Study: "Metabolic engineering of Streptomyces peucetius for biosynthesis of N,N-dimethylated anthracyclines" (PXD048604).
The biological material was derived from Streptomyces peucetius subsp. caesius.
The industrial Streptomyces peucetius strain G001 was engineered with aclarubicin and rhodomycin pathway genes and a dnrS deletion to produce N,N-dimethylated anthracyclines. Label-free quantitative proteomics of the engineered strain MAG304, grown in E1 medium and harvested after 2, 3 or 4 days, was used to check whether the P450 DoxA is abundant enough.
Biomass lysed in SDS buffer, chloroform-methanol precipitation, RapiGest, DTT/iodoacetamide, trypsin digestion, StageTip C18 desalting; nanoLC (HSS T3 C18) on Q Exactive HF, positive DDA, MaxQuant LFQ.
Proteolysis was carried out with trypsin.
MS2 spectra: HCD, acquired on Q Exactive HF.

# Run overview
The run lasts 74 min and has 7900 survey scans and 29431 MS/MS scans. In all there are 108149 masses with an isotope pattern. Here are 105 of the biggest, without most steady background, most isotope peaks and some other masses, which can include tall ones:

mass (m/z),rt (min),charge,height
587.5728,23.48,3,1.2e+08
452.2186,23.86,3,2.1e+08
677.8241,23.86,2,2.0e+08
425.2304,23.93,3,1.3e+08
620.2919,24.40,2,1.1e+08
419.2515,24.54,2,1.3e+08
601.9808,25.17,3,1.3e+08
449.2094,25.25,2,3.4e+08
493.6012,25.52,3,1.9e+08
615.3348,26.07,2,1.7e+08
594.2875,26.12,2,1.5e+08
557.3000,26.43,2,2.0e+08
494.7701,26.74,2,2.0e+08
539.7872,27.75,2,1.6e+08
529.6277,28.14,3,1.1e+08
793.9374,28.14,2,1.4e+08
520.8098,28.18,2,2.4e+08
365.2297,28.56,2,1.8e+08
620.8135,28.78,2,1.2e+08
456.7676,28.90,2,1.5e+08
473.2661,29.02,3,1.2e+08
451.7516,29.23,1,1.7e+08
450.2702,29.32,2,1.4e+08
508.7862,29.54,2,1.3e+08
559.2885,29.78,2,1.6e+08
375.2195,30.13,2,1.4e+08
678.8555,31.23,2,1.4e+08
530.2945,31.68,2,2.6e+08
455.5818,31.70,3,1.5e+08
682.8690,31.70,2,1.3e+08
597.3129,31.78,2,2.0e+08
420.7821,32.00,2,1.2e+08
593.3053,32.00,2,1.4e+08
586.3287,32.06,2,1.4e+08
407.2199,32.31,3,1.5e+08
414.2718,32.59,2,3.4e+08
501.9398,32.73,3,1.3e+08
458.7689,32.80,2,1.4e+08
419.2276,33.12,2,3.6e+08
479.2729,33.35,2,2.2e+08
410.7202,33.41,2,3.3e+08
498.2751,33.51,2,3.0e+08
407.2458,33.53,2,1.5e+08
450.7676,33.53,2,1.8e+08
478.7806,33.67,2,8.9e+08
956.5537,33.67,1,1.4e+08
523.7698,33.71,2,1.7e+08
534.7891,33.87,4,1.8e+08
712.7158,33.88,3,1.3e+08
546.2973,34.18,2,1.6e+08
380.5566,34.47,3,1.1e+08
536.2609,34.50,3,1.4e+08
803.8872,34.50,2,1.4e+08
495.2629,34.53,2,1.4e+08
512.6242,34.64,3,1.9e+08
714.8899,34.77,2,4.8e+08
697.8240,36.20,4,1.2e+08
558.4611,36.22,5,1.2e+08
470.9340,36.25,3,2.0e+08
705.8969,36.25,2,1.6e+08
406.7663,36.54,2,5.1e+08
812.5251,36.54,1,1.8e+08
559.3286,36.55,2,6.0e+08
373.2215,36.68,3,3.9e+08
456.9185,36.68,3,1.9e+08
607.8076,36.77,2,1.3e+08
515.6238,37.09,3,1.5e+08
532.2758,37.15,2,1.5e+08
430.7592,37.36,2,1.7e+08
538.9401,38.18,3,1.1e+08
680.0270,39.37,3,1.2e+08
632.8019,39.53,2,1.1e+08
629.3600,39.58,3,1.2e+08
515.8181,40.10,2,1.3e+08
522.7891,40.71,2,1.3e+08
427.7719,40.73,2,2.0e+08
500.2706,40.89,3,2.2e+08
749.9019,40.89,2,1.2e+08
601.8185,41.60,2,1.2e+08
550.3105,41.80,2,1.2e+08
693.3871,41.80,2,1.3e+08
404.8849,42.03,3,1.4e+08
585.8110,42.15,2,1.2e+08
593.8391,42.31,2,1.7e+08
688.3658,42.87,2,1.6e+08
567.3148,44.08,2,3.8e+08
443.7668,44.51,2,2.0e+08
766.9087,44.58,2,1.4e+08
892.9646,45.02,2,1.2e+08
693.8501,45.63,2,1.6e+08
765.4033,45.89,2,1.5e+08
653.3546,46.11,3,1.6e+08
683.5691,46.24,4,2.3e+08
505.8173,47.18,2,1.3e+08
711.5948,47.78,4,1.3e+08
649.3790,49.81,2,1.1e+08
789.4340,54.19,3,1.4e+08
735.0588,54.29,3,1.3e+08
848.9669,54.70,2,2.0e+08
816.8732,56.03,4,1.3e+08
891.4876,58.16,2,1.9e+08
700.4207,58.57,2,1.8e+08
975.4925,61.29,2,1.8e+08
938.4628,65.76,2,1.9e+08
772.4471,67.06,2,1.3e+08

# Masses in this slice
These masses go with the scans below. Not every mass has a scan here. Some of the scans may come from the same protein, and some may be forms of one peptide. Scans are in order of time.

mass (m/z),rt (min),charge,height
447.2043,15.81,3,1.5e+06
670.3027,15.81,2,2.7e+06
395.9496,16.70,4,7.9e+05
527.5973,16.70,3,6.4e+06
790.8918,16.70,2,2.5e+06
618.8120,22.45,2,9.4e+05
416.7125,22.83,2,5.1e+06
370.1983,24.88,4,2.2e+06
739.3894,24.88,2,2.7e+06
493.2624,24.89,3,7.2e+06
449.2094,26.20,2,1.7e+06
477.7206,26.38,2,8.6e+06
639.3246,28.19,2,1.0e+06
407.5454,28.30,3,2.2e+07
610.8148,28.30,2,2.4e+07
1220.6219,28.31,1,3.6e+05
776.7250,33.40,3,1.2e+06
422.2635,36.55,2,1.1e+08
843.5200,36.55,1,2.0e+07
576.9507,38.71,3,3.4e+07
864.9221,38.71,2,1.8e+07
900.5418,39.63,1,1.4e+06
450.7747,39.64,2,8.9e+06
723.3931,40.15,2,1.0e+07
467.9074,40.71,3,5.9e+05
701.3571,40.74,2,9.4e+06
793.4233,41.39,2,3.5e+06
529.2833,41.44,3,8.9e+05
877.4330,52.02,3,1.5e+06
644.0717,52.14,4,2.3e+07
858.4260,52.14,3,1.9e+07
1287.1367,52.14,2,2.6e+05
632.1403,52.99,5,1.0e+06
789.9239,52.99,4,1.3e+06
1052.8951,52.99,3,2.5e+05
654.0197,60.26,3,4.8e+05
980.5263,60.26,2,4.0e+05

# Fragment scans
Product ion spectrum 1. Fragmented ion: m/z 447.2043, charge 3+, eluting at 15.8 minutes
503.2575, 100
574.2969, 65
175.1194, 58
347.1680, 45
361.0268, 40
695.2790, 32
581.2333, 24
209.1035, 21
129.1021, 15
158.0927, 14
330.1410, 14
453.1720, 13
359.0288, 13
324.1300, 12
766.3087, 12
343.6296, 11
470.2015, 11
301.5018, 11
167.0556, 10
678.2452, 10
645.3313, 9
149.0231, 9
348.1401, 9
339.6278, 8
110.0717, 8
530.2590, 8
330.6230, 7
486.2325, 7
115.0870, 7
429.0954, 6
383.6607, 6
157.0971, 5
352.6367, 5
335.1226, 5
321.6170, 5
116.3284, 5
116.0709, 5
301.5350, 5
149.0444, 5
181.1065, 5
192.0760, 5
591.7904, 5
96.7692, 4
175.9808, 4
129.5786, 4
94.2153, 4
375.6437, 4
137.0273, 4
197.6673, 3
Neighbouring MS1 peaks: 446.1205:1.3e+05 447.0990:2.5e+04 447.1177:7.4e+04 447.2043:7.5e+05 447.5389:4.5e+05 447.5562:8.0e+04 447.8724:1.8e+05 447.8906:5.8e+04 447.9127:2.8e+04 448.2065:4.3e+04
First choice: AHDEQNAAGVGDR, probability 99%
Marked peaks: 503.2575 (y5+) | 574.2969 (y6+) | 175.1194 (y1+) | 347.1680 (y3+) | 695.2790 (b6+) | 581.2333 (b5+) | 209.1035 (b2+) | 129.1021 (internal GV-CO) | 158.0927 (y1-NH3+) | 330.1410 (y3-NH3+) | 453.1720 (b4+) | 324.1300 (b3+) | 766.3087 (b7+) | 678.2452 (b6-NH3+) | 645.3313 (y7+) | 348.1401 (b6++) | 339.6278 (b6-NH3++) | 110.0717 (imm(H)) | 486.2325 (y5-NH3+) | 383.6607 (b7++) | 157.0971 (internal GV) | 181.1065 (a2+)

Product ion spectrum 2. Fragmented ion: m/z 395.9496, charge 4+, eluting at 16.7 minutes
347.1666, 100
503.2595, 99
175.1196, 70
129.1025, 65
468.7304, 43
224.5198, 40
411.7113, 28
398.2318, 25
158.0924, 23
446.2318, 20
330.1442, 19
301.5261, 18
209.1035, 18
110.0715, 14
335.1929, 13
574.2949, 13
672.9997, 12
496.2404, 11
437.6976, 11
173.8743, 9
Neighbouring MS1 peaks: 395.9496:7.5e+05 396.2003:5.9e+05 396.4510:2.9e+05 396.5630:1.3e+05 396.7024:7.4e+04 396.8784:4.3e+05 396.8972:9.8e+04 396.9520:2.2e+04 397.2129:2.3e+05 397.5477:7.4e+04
Compared with scan 1, this peptide measures about 241.18 Da heavier. Recurring here: that scan's y1+, y3+, y5+ and y6+. Shifted by that mass, divided by the ion's charge: that scan's b6++ to 468.7304 (b8++ here).
First choice: LKAHDEQNAAGVGDR, probability 99%
Marked peaks: 347.1666 (y3+) | 503.2595 (y5+) | 175.1196 (y1+) | 468.7304 (b8++) | 411.7113 (b7++) | 158.0924 (y1-NH3+) | 446.2318 (y4+) | 330.1442 (y3-NH3+) | 209.1035 (internal AH) | 110.0715 (imm(H)) | 574.2949 (y6+)

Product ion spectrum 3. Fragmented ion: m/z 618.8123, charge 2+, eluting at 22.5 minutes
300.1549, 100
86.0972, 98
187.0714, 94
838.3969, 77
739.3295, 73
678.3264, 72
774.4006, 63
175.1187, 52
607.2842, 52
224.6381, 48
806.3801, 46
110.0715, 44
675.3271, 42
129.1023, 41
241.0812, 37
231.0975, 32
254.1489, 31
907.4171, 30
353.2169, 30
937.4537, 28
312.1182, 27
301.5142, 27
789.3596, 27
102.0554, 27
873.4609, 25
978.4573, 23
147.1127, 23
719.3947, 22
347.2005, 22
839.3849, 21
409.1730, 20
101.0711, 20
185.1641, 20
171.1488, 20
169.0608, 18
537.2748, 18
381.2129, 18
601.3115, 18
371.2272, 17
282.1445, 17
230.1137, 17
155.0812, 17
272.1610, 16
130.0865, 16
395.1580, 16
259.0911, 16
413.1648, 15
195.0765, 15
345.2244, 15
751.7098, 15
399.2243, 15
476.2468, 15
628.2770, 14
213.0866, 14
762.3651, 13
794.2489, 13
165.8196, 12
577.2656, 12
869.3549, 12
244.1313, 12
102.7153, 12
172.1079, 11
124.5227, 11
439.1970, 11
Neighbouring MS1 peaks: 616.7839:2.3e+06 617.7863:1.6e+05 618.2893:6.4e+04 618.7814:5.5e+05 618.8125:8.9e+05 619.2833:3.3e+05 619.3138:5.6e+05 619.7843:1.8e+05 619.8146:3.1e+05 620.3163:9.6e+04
First choice: EGLVVSDKM(ox)DK, probability 99%
Marked peaks: 300.1549 (b3+) | 86.0972 (imm(L/I)) | 187.0714 (b2+) | 838.3969 (y7+) | 739.3295 (y6+) | 774.4006 (y7-CH4SO+) | 675.3271 (y6-CH4SO+) | 129.1023 (y1-H2O+) | 102.0554 (a1+) | 873.4609 (y8-CH4SO+) | 147.1127 (y1+) | 409.1730 (y3+) | 169.0608 (b2-H2O+) | 537.2748 (y4+) | 381.2129 (b4-H2O+) | 371.2272 (a4+) | 282.1445 (b3-H2O+) | 272.1610 (a3+) | 130.0865 (y1-NH3+) | 399.2243 (b4+) | 244.1313 (y2-H2O+)
Likely interfering peptide: EEATQAMETAR, charge 2, m/z 618.78; its peaks: 175.1187 (y1+) | 259.0911 (b2+) | 347.2005 (y3+) | 476.2468 (y4+) | 607.2842 (y5+) | 678.3264 (y6+) | 806.3801 (y7+)

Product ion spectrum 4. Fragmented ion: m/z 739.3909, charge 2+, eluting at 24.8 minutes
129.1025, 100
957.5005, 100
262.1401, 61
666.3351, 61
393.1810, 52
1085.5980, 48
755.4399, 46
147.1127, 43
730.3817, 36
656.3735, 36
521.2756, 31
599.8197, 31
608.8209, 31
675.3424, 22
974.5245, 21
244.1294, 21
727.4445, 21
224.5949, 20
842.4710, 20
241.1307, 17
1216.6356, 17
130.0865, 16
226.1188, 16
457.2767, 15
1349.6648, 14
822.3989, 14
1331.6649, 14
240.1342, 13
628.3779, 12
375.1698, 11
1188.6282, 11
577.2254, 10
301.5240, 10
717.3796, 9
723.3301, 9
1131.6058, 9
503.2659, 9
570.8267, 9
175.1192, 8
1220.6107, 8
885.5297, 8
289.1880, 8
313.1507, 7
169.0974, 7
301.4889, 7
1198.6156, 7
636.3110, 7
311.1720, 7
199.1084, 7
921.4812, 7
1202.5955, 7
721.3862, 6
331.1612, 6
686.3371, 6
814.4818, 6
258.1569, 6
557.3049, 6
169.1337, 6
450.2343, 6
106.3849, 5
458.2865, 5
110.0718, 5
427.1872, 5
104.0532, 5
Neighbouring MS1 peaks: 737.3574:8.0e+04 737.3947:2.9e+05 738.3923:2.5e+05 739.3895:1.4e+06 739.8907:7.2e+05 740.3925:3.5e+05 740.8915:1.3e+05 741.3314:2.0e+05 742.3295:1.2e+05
First choice: TREGLVVSDKMDK, probability 99%
Marked peaks: 129.1025 (y1-H2O+) | 957.5005 (b9+) | 262.1401 (y2+) | 666.3351 (b12++) | 393.1810 (y3+) | 1085.5980 (b10+) | 755.4399 (b7+) | 147.1127 (y1+) | 730.3817 (prec-H2O++) | 656.3735 (b6+) | 521.2756 (y4+) | 599.8197 (b11-H2O++) | 608.8209 (b11++) | 244.1294 (y2-H2O+) | 727.4445 (a7+) | 842.4710 (b8+) | 241.1307 (b2-NH3+) | 1216.6356 (b11+) | 130.0865 (y1-NH3+) | 822.3989 (y7+) | 1331.6649 (b12+) | 628.3779 (a6+) | 375.1698 (y3-H2O+) | 723.3301 (y6+) | 503.2659 (y4-H2O+) | 1220.6107 (y11+) | 313.1507 (internal SDK-H2O) | 1198.6156 (b11-H2O+) | 921.4812 (y8+) | 331.1612 (internal SDK) | 814.4818 (a8+) | 258.1569 (b2+) | 557.3049 (b5+) | 104.0532 (imm(M))

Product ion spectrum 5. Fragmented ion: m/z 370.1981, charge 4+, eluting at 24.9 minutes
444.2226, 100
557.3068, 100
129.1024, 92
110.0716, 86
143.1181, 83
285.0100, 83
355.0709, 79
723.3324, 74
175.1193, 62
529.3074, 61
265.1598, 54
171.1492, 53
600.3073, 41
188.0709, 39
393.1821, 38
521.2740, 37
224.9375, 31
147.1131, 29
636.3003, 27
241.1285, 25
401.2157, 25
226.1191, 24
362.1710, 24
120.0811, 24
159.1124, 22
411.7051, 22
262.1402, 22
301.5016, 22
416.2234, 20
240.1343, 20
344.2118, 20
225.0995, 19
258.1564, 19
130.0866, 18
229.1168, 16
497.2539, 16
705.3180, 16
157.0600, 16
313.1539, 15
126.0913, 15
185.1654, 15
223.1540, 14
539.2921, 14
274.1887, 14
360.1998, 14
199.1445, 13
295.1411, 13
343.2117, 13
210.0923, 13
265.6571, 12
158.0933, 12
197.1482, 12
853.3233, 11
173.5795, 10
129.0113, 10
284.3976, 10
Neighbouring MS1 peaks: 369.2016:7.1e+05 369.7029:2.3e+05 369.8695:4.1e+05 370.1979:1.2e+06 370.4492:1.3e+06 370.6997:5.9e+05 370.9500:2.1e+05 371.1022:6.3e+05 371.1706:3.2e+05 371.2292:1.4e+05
Same neutral mass as scan 4, at another charge and at about the same time. Recurring here: scan 4's b2+, b5+, y1+, y2+, y3+, y4+ and y6+.
First choice: TREGLVVSDKMDK, probability 99%
Marked peaks: 444.2226 (b4+) | 557.3068 (b5+) | 129.1024 (y1-H2O+) | 723.3324 (y6+) | 529.3074 (a5+) | 600.3073 (b11-NH3++) | 393.1821 (y3+) | 521.2740 (y4+) | 147.1131 (y1+) | 636.3003 (y5+) | 241.1285 (b2-NH3+) | 362.1710 (y6++) | 411.7051 (y7++) | 262.1402 (y2+) | 416.2234 (a4+) | 258.1564 (b2+) | 130.0866 (y1-NH3+) | 705.3180 (y6-H2O+) | 539.2921 (b5-H2O+)

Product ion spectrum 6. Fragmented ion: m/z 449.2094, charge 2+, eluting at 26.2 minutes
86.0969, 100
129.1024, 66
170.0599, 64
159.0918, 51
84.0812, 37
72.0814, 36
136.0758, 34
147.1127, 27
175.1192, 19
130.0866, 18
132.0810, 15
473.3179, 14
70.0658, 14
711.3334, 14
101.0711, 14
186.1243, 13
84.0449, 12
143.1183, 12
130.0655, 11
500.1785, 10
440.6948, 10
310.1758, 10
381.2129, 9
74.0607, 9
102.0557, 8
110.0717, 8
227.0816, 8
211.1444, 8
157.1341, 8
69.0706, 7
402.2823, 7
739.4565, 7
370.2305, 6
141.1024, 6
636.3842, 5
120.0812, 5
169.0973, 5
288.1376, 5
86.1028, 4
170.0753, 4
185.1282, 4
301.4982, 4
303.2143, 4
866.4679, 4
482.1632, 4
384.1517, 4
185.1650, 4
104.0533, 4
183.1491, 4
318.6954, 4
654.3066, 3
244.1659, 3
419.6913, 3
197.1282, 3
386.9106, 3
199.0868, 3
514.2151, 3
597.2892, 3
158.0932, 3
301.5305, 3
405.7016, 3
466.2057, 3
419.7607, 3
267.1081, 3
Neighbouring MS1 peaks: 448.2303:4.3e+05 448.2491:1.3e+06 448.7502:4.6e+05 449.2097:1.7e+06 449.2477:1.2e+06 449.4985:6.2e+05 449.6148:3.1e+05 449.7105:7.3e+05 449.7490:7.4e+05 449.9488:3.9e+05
First choice: WGGTDAYK, probability 99%
Marked peaks: 129.1024 (y1-H2O+) | 159.0918 (imm(W)) | 84.0812 (imm(K-NH3)) | 136.0758 (imm(Y)) | 147.1127 (y1+) | 130.0866 (y1-NH3+) | 711.3334 (y7+) | 440.6948 (prec-NH3++) | 310.1758 (y2+) | 381.2129 (y3+) | 74.0607 (imm(T)) | 654.3066 (y6+) | 597.2892 (y5+)
Likely interfering peptide: IAQHEHVLTEYAVKR, charge 4, m/z 449.25; its peaks: 175.1192 (y1+) | 185.1282 (b2+) | 303.2143 (y2+) | 402.2823 (y3+) | 473.3179 (y4+) | 636.3842 (y5+) | 866.4679 (y7+)

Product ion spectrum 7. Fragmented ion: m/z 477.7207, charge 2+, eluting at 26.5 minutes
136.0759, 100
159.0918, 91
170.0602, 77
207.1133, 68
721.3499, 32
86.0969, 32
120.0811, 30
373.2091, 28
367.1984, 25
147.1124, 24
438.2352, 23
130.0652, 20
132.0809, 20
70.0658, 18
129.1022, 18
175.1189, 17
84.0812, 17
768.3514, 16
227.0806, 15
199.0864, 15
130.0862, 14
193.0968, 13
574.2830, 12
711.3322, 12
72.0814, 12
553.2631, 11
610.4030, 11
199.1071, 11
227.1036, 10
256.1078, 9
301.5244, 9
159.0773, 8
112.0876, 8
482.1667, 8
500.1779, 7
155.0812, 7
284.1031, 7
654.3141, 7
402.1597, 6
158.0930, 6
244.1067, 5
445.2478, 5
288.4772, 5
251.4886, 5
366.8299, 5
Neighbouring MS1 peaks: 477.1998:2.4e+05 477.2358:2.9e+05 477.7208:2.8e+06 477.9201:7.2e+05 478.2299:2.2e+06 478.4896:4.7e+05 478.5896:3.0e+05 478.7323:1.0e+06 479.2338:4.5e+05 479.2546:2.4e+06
First choice: not identified

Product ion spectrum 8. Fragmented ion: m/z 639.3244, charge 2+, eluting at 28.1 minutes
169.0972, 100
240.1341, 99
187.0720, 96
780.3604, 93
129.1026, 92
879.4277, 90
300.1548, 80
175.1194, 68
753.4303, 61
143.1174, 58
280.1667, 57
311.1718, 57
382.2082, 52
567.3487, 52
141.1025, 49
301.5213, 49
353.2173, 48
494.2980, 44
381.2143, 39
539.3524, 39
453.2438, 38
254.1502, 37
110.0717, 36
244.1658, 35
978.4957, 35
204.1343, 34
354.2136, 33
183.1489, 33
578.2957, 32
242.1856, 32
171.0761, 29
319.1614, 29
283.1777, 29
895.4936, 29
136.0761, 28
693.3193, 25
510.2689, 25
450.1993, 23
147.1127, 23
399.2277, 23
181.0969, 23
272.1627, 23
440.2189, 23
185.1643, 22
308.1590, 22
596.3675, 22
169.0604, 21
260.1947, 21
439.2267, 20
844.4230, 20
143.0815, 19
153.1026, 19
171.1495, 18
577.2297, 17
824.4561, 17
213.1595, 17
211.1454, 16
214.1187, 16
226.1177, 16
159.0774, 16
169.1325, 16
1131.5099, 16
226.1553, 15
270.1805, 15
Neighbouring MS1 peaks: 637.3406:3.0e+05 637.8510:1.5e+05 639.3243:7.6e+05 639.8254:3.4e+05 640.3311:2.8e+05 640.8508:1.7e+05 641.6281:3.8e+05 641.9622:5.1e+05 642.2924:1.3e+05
Compared with scan 3, the neutral mass is about 41.02 Da heavier. The peaks in common include that scan's b2+, b3+, b4+ and y1+. Moved by the same mass: scan 3's y3+ to 450.1993, y4+ to 578.2957, y6+ to 780.3604, y7+ to 879.4277.
First choice: EGLVVSDKMD(cam)K, probability 60%; else EGLVVSDKM(cam)DK, probability 10%; else something else, probability 30%
Marked peaks for the first candidate: 187.0720 (b2+) | 780.3604 (y6+) | 129.1026 (y1-H2O+) | 879.4277 (y7+) | 300.1548 (b3+) | 381.2143 (b4-H2O+) | 978.4957 (y8+) | 578.2957 (y4+) | 319.1614 (y2+) | 693.3193 (y5+) | 450.1993 (y3+) | 147.1127 (y1+) | 399.2277 (b4+) | 272.1627 (a3+) | 440.2189 (y7++) | 169.0604 (b2-H2O+) | 159.0774 (a2+) | 270.1805 (internal GLV)

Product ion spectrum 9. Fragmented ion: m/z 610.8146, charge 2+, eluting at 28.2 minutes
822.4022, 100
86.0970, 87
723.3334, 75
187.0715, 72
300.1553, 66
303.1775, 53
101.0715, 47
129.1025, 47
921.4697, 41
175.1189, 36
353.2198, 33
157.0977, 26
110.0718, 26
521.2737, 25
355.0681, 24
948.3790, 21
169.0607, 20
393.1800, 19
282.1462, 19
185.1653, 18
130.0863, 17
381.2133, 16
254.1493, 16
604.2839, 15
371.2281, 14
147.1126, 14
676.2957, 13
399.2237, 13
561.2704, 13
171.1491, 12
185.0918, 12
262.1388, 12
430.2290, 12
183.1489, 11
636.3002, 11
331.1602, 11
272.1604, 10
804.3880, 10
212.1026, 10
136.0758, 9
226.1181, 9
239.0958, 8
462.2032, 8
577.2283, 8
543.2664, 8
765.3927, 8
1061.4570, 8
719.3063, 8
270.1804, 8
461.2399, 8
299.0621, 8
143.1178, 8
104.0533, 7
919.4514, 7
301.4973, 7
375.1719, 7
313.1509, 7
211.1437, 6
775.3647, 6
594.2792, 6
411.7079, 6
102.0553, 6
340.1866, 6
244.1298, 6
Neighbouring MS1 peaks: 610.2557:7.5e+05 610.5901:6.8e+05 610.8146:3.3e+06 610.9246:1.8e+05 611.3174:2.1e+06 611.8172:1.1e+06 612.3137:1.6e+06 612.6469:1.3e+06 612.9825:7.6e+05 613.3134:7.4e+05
Compared with scan 3, the neutral mass is about 16.00 Da lighter. Shared peaks include scan 3's b2+, b3+, b4+ and y1+. Moved by the same mass: that scan's y3+ to 393.1800, y4+ to 521.2737, y6+ to 723.3334, y7+ to 822.4022.
First choice: EGLVVSDKMDK, probability 99%
Marked peaks: 822.4022 (y7+) | 86.0970 (imm(L/I)) | 723.3334 (y6+) | 187.0715 (b2+) | 300.1553 (b3+) | 129.1025 (y1-H2O+) | 921.4697 (y8+) | 521.2737 (y4+) | 169.0607 (b2-H2O+) | 393.1800 (y3+) | 282.1462 (b3-H2O+) | 130.0863 (y1-NH3+) | 381.2133 (b4-H2O+) | 371.2281 (a4+) | 147.1126 (y1+) | 399.2237 (b4+) | 262.1388 (y2+) | 430.2290 (internal VSDK) | 636.3002 (y5+) | 331.1602 (internal SDK) | 272.1604 (a3+) | 804.3880 (y7-H2O+) | 462.2032 (internal SDKM) | 270.1804 (internal GLV) | 461.2399 (y8++) | 104.0533 (imm(M)) | 375.1719 (y3-H2O+) | 313.1509 (internal SDK-H2O) | 411.7079 (y7++) | 102.0553 (a1+) | 244.1298 (y2-H2O+)

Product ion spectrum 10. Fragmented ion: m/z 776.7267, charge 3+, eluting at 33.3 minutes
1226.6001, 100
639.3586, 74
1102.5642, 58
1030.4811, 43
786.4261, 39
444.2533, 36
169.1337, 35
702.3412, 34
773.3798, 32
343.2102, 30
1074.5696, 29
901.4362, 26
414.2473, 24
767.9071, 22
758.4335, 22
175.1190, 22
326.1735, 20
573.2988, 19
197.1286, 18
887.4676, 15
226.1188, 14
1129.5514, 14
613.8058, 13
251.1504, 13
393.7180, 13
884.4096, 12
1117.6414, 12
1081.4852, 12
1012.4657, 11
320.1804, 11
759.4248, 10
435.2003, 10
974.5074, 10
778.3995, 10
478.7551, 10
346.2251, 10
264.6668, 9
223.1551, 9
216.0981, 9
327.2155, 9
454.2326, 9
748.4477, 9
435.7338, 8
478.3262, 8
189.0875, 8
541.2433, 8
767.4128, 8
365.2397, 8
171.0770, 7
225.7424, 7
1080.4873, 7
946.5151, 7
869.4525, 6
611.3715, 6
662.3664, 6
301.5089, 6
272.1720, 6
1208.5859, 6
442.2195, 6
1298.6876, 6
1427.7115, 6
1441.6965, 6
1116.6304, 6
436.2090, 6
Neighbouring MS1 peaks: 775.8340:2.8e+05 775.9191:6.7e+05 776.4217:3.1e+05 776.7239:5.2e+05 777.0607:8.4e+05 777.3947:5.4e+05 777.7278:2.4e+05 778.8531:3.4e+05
First choice: RAVSPQFTSQPVEQAEETPAR, probability 99%
Marked peaks: 1226.6001 (y11+) | 639.3586 (b6+) | 1102.5642 (b10+) | 1030.4811 (y9+) | 786.4261 (b7+) | 444.2533 (y4+) | 169.1337 (internal PV-CO) | 702.3412 (y6+) | 773.3798 (y7+) | 343.2102 (y3+) | 1074.5696 (a10+) | 901.4362 (y8+) | 414.2473 (b4+) | 758.4335 (a7+) | 175.1190 (y1+) | 326.1735 (internal PVE) | 573.2988 (y5+) | 197.1286 (internal PV) | 887.4676 (b8+) | 226.1188 (internal PQ) | 1129.5514 (y10+) | 613.8058 (y11++) | 393.7180 (b7++) | 884.4096 (y8-NH3+) | 1012.4657 (y9-H2O+) | 320.1804 (b6++) | 974.5074 (b9+) | 778.3995 (b14++) | 478.7551 (b9-H2O++) | 216.0981 (internal SQ) | 327.2155 (b3+) | 454.2326 (internal QPVE) | 435.7338 (b8-NH3++) | 189.0875 (internal TS) | 171.0770 (internal TS-H2O) | 946.5151 (a9+) | 869.4525 (b8-H2O+) | 1208.5859 (y11-H2O+) | 442.2195 (y8-H2O++) | 1298.6876 (b12+) | 1441.6965 (y13+)

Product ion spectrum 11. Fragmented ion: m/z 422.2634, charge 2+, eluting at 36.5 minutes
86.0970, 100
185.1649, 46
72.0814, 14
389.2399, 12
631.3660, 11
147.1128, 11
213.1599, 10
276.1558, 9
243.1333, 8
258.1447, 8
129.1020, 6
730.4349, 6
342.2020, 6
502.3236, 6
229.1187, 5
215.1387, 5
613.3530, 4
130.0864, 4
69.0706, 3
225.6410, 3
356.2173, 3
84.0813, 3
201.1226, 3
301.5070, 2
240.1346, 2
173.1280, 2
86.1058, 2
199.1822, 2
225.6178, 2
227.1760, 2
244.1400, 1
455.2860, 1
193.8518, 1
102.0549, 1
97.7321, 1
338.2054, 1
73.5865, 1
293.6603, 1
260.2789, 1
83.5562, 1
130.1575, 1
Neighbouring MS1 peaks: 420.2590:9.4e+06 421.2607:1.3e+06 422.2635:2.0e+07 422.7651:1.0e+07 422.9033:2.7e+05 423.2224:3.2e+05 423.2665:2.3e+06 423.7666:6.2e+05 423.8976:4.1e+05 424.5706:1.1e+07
First choice: IVEILEK, probability 99%
Marked peaks: 86.0970 (imm(L/I)) | 185.1649 (a2+) | 72.0814 (imm(V)) | 389.2399 (y3+) | 631.3660 (y5+) | 147.1128 (y1+) | 213.1599 (b2+) | 276.1558 (y2+) | 243.1333 (internal EI) | 258.1447 (y2-H2O+) | 129.1020 (y1-H2O+) | 730.4349 (y6+) | 342.2020 (b3+) | 502.3236 (y4+) | 229.1187 (internal VE) | 215.1387 (internal EI-CO) | 613.3530 (y5-H2O+) | 130.0864 (y1-NH3+) | 356.2173 (internal EIL) | 84.0813 (imm(K-NH3)) | 201.1226 (internal VE-CO) | 199.1822 (internal IL-CO) | 227.1760 (internal IL) | 455.2860 (b4+) | 102.0549 (imm(E)) | 338.2054 (internal EIL-H2O)

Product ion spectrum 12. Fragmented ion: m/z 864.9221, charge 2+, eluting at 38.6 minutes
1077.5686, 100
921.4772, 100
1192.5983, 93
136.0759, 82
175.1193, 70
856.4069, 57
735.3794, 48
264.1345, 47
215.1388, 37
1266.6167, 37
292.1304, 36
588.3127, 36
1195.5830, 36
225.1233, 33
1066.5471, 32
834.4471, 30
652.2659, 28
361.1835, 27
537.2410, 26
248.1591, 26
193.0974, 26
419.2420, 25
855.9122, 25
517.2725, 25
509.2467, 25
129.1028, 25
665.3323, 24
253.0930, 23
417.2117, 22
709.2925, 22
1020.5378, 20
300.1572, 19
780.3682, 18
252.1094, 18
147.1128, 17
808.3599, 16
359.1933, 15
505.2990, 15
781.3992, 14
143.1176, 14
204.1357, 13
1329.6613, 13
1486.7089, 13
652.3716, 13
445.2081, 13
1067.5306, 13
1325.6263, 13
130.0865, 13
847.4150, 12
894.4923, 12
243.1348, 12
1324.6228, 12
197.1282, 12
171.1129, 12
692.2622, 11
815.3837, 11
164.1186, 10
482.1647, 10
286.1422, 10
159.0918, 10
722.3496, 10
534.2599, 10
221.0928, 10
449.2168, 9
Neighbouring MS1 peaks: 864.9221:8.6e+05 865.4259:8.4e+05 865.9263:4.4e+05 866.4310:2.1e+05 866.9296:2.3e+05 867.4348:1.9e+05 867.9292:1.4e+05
First choice: ELGYAEGDIEFKETK, probability 99%
Marked peaks: 136.0759 (imm(Y)) | 856.4069 (prec-NH3++) | 215.1388 (a2+) | 1266.6167 (y11+) | 292.1304 (internal GYA) | 1195.5830 (y10+) | 225.1233 (b2-H2O+) | 1066.5471 (y9+) | 248.1591 (y2+) | 855.9122 (prec-H2O++) | 129.1028 (y1-H2O+) | 300.1572 (b3+) | 147.1128 (y1+) | 359.1933 (y3-H2O+) | 505.2990 (y4+) | 781.3992 (y6+) | 1486.7089 (y13+) | 652.3716 (y5+) | 445.2081 (b4-H2O+) | 130.0865 (y1-NH3+) | 894.4923 (y7+) | 243.1348 (b2+) | 286.1422 (internal GDI) | 534.2599 (b5+)

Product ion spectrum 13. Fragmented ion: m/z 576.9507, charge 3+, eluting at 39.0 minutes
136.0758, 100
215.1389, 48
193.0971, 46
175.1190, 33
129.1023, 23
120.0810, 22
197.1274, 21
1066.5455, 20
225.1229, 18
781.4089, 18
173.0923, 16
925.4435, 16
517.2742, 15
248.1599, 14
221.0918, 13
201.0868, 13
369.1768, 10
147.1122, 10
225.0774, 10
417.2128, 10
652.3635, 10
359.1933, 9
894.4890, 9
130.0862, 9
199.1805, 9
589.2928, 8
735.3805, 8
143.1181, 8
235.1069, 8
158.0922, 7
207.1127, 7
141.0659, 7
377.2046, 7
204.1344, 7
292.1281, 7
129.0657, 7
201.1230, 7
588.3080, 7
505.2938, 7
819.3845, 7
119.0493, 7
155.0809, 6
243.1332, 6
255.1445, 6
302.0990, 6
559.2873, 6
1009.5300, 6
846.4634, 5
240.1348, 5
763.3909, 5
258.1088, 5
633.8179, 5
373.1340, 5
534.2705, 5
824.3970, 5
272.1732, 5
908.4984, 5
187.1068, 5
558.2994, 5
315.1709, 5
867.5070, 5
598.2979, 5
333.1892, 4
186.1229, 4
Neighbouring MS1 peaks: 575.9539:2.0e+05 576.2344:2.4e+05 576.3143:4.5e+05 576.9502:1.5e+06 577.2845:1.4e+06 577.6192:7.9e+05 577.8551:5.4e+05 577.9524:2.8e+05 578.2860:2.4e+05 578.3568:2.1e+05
Same neutral mass as scan 12, in a different charge state and at about the same time. Recurring here: scan 12's b2+, y1+, y2+, y4+, y5+, y6+, y7+ and y9+.
First choice: ELGYAEGDIEFKETK, probability 99%
Marked peaks: 136.0758 (imm(Y)) | 215.1389 (a2+) | 193.0971 (internal GY-CO) | 129.1023 (y1-H2O+) | 120.0810 (imm(F)) | 1066.5455 (y9+) | 225.1229 (b2-H2O+) | 781.4089 (y6+) | 173.0923 (internal AE-CO) | 248.1599 (y2+) | 221.0918 (internal GY) | 201.0868 (internal AE) | 147.1122 (y1+) | 652.3635 (y5+) | 359.1933 (y3-H2O+) | 894.4890 (y7+) | 130.0862 (y1-NH3+) | 589.2928 (y10-H2O++) | 235.1069 (internal YA) | 207.1127 (internal YA-CO) | 377.2046 (y3+) | 292.1281 (internal GYA) | 505.2938 (y4+) | 243.1332 (b2+) | 302.0990 (internal EGD) | 1009.5300 (y8+) | 763.3909 (y6-H2O+) | 258.1088 (internal AEG) | 633.8179 (y11++) | 373.1340 (internal AEGD) | 598.2979 (y10++)

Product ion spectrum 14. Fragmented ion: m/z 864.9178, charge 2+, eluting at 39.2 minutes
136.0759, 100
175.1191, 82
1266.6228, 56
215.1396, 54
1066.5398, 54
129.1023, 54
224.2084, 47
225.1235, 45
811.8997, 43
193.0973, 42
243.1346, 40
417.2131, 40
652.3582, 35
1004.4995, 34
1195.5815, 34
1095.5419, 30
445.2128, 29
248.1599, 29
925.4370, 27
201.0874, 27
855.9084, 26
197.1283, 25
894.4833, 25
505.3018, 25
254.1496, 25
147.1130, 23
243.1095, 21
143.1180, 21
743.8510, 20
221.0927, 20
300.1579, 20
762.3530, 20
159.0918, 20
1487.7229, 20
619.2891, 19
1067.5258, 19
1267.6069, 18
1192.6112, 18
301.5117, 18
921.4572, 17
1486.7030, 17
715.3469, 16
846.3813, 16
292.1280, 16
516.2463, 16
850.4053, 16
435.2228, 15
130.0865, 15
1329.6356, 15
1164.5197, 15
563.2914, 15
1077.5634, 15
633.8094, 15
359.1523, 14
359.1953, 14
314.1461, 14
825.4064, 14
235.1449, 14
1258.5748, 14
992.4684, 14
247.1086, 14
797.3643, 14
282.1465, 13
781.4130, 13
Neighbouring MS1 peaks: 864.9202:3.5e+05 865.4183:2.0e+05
Same precursor as scan 12. Recurring here: scan 12's y4+, y5+, y6+, y7+, y9+, y10+, y11+ and y13+.
First choice: ELGYAEGDIEFKETK, probability 90%
Marked peaks: 136.0759 (imm(Y)) | 1266.6228 (y11+) | 215.1396 (a2+) | 1066.5398 (y9+) | 129.1023 (y1-H2O+) | 225.1235 (b2-H2O+) | 193.0973 (internal GY-CO) | 243.1346 (b2+) | 652.3582 (y5+) | 1195.5815 (y10+) | 445.2128 (b4-H2O+) | 248.1599 (y2+) | 201.0874 (internal AE) | 855.9084 (prec-H2O++) | 894.4833 (y7+) | 505.3018 (y4+) | 147.1130 (y1+) | 743.8510 (y13++) | 221.0927 (internal GY) | 300.1579 (b3+) | 1486.7030 (y13+) | 715.3469 (y12++) | 292.1280 (internal GYA) | 516.2463 (b5-H2O+) | 130.0865 (y1-NH3+) | 633.8094 (y11++) | 359.1953 (y3-H2O+) | 282.1465 (b3-H2O+) | 781.4130 (y6+)

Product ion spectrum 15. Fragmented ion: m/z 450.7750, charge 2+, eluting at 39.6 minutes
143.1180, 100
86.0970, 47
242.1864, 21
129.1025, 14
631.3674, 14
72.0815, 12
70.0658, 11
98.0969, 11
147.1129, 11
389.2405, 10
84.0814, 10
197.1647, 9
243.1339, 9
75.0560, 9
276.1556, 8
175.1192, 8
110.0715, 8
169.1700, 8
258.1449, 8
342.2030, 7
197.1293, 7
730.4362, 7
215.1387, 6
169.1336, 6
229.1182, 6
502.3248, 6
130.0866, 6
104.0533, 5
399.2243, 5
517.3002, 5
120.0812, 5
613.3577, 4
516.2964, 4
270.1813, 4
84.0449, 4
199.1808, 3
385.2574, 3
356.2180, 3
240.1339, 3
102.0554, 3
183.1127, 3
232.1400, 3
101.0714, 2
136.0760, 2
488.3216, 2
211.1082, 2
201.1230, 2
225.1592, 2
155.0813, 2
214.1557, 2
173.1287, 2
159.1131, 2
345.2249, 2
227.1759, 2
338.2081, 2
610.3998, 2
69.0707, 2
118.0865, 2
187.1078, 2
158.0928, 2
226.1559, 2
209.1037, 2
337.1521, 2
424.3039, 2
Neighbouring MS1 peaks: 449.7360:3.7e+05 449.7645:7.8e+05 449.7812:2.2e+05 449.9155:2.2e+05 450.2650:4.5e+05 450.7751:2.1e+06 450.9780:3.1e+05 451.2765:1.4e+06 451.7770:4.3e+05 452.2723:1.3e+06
Against scan 11, this peptide measures about 57.02 Da heavier. The peaks in common include that scan's y1+, y2+, y3+, y4+, y5+ and y6+. Moved by the same mass: scan 11's b2+ to 270.1813, b3+ to 399.2243.
First choice: (cam)-IVEILEK, probability 90%
Marked peaks: 143.1180 (a1+) | 86.0970 (imm(L/I)) | 242.1864 (a2+) | 129.1025 (y1-H2O+) | 631.3674 (y5+) | 72.0815 (imm(V)) | 147.1129 (y1+) | 389.2405 (y3+) | 84.0814 (imm(K-NH3)) | 243.1339 (internal EI) | 276.1556 (y2+) | 258.1449 (y2-H2O+) | 342.2030 (internal VEI) | 730.4362 (y6+) | 215.1387 (internal EI-CO) | 229.1182 (internal VE) | 502.3248 (y4+) | 130.0866 (y1-NH3+) | 399.2243 (b3+) | 613.3577 (y5-H2O+) | 270.1813 (b2+) | 84.0449 (imm(E-H2O)) | 199.1808 (internal IL-CO) | 356.2180 (internal EIL) | 102.0554 (imm(E)) | 211.1082 (internal VE-H2O) | 201.1230 (internal VE-CO) | 227.1759 (internal IL) | 338.2081 (internal EIL-H2O)

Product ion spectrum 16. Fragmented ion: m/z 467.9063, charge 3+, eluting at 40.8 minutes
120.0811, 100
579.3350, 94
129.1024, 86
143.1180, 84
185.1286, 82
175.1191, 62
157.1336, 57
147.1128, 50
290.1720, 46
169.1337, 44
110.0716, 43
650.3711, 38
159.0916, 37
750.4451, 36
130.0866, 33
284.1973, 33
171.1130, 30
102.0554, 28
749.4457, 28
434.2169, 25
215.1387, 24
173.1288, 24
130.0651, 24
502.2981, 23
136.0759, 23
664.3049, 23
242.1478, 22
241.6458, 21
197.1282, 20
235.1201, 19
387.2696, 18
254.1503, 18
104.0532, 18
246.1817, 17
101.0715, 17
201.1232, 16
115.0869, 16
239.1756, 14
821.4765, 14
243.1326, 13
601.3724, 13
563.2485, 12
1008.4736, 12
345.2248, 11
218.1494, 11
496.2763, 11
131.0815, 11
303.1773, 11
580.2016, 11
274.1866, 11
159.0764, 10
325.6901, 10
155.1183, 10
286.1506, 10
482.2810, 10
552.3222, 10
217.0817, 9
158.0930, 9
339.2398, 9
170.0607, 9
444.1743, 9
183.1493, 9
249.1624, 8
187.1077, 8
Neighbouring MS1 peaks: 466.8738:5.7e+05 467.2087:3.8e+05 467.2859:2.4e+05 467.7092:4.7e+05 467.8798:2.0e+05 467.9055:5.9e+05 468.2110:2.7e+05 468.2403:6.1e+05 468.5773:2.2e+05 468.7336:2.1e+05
First choice: IEPVGLETEMQR, probability 90%
Marked peaks: 175.1191 (y1+) | 102.0554 (imm(E)) | 434.2169 (y3+) | 215.1387 (a2+) | 664.3049 (y5+) | 104.0532 (imm(M)) | 101.0715 (imm(Q)) | 243.1326 (b2+) | 496.2763 (b5+) | 303.1773 (y2+) | 286.1506 (y2-NH3+) | 158.0930 (y1-NH3+)

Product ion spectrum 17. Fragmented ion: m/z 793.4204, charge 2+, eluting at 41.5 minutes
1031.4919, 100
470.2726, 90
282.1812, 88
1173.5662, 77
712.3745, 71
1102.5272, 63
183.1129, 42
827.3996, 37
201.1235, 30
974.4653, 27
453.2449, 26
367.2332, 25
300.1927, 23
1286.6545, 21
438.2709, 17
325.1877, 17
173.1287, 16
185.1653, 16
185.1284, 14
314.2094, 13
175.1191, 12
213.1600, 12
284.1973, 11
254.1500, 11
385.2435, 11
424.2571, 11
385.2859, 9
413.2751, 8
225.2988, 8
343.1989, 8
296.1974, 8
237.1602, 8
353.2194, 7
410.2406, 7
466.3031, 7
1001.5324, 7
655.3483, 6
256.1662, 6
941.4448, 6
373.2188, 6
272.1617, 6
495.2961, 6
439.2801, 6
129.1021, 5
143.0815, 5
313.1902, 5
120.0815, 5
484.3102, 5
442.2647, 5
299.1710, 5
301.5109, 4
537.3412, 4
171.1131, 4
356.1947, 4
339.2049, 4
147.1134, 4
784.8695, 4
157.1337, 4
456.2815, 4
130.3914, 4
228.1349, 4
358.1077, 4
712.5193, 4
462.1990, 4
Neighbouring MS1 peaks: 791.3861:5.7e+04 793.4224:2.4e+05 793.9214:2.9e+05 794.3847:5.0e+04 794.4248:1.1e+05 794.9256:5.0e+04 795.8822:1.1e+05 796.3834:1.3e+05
First choice: VTVIAAGFDGGQPPTR, probability 99%
Marked peaks: 1031.4919 (y10+) | 470.2726 (y4+) | 282.1812 (b3-H2O+) | 1173.5662 (y12+) | 712.3745 (y7+) | 1102.5272 (y11+) | 183.1129 (b2-H2O+) | 827.3996 (y8+) | 201.1235 (b2+) | 974.4653 (y9+) | 453.2449 (y4-NH3+) | 300.1927 (b3+) | 1286.6545 (y13+) | 173.1287 (a2+) | 185.1653 (internal VI-CO) | 185.1284 (internal IA) | 314.2094 (internal TVI) | 175.1191 (y1+) | 213.1600 (internal VI) | 284.1973 (internal VIA) | 385.2435 (internal TVIA) | 413.2751 (b4+) | 296.1974 (internal TVI-H2O) | 466.3031 (b5-H2O+) | 655.3483 (y6+) | 256.1662 (internal IAA) | 373.2188 (y3+) | 143.0815 (internal AA) | 120.0815 (imm(F)) | 484.3102 (b5+) | 537.3412 (b6-H2O+) | 356.1947 (y3-NH3+) | 157.1337 (internal IA-CO)

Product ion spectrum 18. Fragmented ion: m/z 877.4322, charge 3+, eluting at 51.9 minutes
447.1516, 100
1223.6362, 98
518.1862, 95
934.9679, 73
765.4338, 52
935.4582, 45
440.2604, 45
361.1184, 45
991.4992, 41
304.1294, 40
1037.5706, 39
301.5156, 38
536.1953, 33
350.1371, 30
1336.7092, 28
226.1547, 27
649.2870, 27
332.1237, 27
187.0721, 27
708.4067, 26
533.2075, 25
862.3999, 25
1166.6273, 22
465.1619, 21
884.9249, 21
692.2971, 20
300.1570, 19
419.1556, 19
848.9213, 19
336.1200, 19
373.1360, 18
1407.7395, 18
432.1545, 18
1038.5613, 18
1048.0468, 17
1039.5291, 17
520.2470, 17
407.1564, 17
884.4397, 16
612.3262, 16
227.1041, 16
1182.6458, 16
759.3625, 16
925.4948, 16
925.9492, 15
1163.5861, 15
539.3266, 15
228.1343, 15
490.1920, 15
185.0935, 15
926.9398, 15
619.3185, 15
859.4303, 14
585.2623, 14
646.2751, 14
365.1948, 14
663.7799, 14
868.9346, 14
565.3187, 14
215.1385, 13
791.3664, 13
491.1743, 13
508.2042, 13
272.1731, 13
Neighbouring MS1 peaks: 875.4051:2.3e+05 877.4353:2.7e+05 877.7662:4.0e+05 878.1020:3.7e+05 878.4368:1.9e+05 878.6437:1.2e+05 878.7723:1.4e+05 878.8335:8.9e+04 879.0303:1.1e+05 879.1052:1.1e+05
First choice: EGYDAIITAC(cam)EALGEGSKPLDH(cam)VK, probability 65%; else EGYDAIITAC(cam)EALGEGSKPLDHVK(cam), probability 10%; else something else, probability 25%
Marked peaks for the first candidate: 447.1516 (b4-H2O+) | 1223.6362 (y11+) | 518.1862 (b5-H2O+) | 934.9679 (y17++) | 765.4338 (y6+) | 440.2604 (y3+) | 361.1184 (internal AC(cam)E) | 991.4992 (y18++) | 1037.5706 (y9+) | 536.1953 (b5+) | 350.1371 (b3+) | 1336.7092 (y12+) | 226.1547 (internal KP) | 649.2870 (b6+) | 332.1237 (b3-H2O+) | 187.0721 (b2+) | 1166.6273 (y10+) | 465.1619 (b4+) | 300.1570 (internal DAI) | 848.9213 (y15++) | 336.1200 (internal GYD) | 1407.7395 (y13+) | 432.1545 (internal AC(cam)EA) | 1048.0468 (y19++) | 1039.5291 (y19-NH3++) | 407.1564 (internal GYDA) | 884.4397 (y16++) | 612.3262 (y11++) | 925.9492 (y17-H2O++) | 619.3185 (internal PLDH(cam)V) | 215.1385 (internal IT) | 508.2042 (a5+)

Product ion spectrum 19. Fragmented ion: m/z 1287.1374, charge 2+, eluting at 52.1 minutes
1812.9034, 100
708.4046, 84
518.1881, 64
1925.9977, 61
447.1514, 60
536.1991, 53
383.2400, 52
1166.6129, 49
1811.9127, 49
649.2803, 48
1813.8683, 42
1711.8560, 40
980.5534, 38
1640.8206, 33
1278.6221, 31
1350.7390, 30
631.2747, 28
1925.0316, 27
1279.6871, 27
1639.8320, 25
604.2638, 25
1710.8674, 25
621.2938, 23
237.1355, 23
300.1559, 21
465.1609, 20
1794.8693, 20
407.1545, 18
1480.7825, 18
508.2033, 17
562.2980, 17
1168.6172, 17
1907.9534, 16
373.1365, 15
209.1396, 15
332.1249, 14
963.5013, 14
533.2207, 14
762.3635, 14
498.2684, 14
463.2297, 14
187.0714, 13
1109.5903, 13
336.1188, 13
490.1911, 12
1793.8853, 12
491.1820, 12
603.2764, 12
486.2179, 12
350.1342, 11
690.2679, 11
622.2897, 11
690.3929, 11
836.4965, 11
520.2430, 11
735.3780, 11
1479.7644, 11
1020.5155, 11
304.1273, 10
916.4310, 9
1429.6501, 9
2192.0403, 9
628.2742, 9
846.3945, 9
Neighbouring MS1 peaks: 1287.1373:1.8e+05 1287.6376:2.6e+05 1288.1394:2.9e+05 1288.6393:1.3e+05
First choice: EGYDAIITAC(cam)EALGEGSKPLDHVK, probability 99%
Marked peaks: 1812.9034 (y17+ 13C) | 708.4046 (y6+) | 518.1881 (b5-H2O+) | 447.1514 (b4-H2O+) | 536.1991 (b5+) | 383.2400 (y3+) | 1166.6129 (y11+) | 1811.9127 (y17+) | 649.2803 (b6+) | 980.5534 (y9+) | 1278.6221 (prec-NH3++) | 1350.7390 (y13+) | 631.2747 (b6-H2O+) | 1279.6871 (y12+) | 1639.8320 (y15+) | 1710.8674 (y16+) | 237.1355 (internal HV) | 300.1559 (internal DAI) | 465.1609 (b4+) | 1794.8693 (y17-NH3+) | 407.1545 (internal GYDA) | 508.2033 (a5+) | 562.2980 (internal PLDHV) | 1907.9534 (y18-NH3+) | 209.1396 (internal HV-CO) | 332.1249 (b3-H2O+) | 762.3635 (b7+) | 498.2684 (y4+) | 463.2297 (internal PLDH) | 187.0714 (b2+) | 1109.5903 (y10+) | 336.1188 (internal GYD) | 1793.8853 (y17-H2O+) | 350.1342 (b3+) | 690.3929 (y6-H2O+) | 836.4965 (y7+) | 1479.7644 (y14+) | 916.4310 (b9-H2O+)

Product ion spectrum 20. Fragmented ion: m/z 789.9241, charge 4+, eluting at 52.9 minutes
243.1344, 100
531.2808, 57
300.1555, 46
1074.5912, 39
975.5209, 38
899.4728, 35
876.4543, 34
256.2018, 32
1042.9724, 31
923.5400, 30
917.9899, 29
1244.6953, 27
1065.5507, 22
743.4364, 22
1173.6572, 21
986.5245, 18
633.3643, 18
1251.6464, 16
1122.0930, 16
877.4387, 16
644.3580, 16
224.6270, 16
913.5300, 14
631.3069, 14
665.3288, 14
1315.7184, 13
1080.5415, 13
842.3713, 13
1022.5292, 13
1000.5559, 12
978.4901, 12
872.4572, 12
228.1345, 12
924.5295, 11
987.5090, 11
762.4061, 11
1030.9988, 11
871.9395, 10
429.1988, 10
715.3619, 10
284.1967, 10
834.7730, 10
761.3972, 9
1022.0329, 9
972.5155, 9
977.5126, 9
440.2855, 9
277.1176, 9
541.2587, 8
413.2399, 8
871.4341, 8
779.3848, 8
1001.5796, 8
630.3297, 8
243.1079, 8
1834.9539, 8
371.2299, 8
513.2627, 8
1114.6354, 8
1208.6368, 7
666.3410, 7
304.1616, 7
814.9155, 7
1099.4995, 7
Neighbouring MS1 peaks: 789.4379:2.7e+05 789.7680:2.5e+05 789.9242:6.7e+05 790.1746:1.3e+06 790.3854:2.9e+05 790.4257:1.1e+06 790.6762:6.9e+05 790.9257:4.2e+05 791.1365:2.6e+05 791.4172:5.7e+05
First choice: IELGEISTALSAHPDVAHAAVVVNETAGTKR, probability 99%
Marked peaks: 243.1344 (b2+) | 300.1555 (internal ELG) | 1074.5912 (y10+) | 975.5209 (y9+) | 899.4728 (b27+++) | 876.4543 (y8+) | 917.9899 (y18++) | 1244.6953 (y12+) | 1065.5507 (y21++) | 1173.6572 (y11+) | 986.5245 (y19++) | 633.3643 (y6+) | 1251.6464 (y25++) | 1122.0930 (y22++) | 1315.7184 (y13+) | 1022.5292 (y20++ 13C) | 872.4572 (y26+++) | 762.4061 (y7+) | 429.1988 (internal ELGE) | 834.7730 (y25+++) | 1022.0329 (y20++) | 977.5126 (y19-H2O++) | 413.2399 (b4+) | 1834.9539 (y18+)

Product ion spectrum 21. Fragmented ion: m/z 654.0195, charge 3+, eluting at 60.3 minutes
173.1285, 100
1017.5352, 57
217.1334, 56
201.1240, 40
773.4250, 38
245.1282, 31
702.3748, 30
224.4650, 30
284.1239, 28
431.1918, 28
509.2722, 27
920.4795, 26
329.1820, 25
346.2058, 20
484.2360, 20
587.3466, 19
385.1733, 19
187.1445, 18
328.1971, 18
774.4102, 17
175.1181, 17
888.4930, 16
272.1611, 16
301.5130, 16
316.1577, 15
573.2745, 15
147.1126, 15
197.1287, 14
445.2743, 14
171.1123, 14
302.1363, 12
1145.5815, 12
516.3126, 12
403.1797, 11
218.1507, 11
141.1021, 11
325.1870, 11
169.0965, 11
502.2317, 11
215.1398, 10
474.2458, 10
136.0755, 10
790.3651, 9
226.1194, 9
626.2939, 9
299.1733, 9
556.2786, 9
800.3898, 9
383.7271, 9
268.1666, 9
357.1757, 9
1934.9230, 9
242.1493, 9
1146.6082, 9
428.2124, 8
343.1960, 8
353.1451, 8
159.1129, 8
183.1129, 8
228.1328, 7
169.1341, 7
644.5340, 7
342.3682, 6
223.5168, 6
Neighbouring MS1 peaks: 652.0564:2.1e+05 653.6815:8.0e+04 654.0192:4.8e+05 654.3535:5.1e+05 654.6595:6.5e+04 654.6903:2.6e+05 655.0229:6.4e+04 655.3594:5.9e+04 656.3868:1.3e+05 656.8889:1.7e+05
First choice: SIDSVVTLGAPFADAAVQAK, probability 99%
Marked peaks: 173.1285 (a2+) | 1017.5352 (y10+) | 217.1334 (internal PF-CO) | 201.1240 (b2+) | 773.4250 (y8+) | 245.1282 (internal PF) | 702.3748 (b7+) | 284.1239 (internal DSV-H2O) | 431.1918 (internal PFAD) | 509.2722 (y10++) | 920.4795 (y9+) | 329.1820 (y3-NH3+) | 346.2058 (y3+) | 484.2360 (b5-H2O+) | 587.3466 (y6+) | 385.1733 (b4-H2O+) | 187.1445 (internal TL-CO) | 328.1971 (y3-H2O+) | 272.1611 (internal TLG) | 147.1126 (y1+) | 197.1287 (internal TL-H2O) | 445.2743 (y4+) | 171.1123 (internal LG) | 302.1363 (internal DSV) | 1145.5815 (y12+) | 516.3126 (y5+) | 403.1797 (b4+) | 218.1507 (y2+) | 141.1021 (internal AP-CO) | 169.0965 (internal AP) | 502.2317 (internal PFADA) | 215.1398 (internal TL) | 226.1194 (internal GAP) | 299.1733 (internal AVQ) | 357.1757 (internal DAAV) | 242.1493 (internal LGA) | 343.1960 (internal TLGA) | 183.1129 (b2-H2O+) | 228.1328 (internal VQ)

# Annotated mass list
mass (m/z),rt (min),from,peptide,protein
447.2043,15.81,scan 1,AHDEQNAAGVGDR,rpsQ
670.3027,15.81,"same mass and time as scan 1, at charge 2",AHDEQNAAGVGDR,rpsQ
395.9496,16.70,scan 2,LKAHDEQNAAGVGDR,rpsQ
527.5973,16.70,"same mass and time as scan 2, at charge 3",LKAHDEQNAAGVGDR,rpsQ
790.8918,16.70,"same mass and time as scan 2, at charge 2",LKAHDEQNAAGVGDR,rpsQ
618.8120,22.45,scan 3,EGLVVSDKM(ox)DK,rpsQ
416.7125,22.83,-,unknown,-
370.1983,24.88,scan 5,TREGLVVSDKMDK,rpsQ
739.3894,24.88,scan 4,TREGLVVSDKMDK,rpsQ
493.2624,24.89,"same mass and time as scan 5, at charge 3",TREGLVVSDKMDK,rpsQ
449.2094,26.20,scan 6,WGGTDAYK,-
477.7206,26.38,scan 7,unknown,-
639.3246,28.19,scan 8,EGLVVSDKMD(cam)K (uncertain),"rpsQ, if the peptide is right"
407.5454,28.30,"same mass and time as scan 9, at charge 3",EGLVVSDKMDK,rpsQ
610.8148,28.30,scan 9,EGLVVSDKMDK,rpsQ
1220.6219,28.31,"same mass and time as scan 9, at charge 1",EGLVVSDKMDK,rpsQ
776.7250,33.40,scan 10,RAVSPQFTSQPVEQAEETPAR,-
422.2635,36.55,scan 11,IVEILEK,rpsQ
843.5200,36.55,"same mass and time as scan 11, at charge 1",IVEILEK,rpsQ
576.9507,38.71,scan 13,ELGYAEGDIEFKETK,-
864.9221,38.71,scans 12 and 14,ELGYAEGDIEFKETK,-
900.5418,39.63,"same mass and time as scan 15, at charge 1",(cam)-IVEILEK,rpsQ
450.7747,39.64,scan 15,(cam)-IVEILEK,rpsQ
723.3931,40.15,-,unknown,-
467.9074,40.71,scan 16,IEPVGLETEMQR,-
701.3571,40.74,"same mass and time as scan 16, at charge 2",IEPVGLETEMQR,-
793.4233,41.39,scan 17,VTVIAAGFDGGQPPTR,-
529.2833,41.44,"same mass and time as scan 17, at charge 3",VTVIAAGFDGGQPPTR,-
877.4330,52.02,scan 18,EGYDAIITAC(cam)EALGEGSKPLDH(cam)VK (uncertain),-
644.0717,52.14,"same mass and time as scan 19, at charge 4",EGYDAIITAC(cam)EALGEGSKPLDHVK,-
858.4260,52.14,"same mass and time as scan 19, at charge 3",EGYDAIITAC(cam)EALGEGSKPLDHVK,-
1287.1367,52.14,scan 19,EGYDAIITAC(cam)EALGEGSKPLDHVK,-
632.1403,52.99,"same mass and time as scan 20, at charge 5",IELGEISTALSAHPDVAHAAVVVNETAGTKR,-
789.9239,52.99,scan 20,IELGEISTALSAHPDVAHAAVVVNETAGTKR,-
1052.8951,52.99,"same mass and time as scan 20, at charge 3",IELGEISTALSAHPDVAHAAVVVNETAGTKR,-
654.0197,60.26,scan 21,SIDSVVTLGAPFADAAVQAK,-
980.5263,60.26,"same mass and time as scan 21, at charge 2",SIDSVVTLGAPFADAAVQAK,-

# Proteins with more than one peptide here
- Scans 1, 2, 3, 4, 5, 9, 11 and 15: 5 peptides of Small ribosomal subunit protein uS17 (rpsQ, A0ABY6ID45). These scans cover residues 18-30, 55-69 and 86-92 of its 94 residues. Scan 8 may belong here too.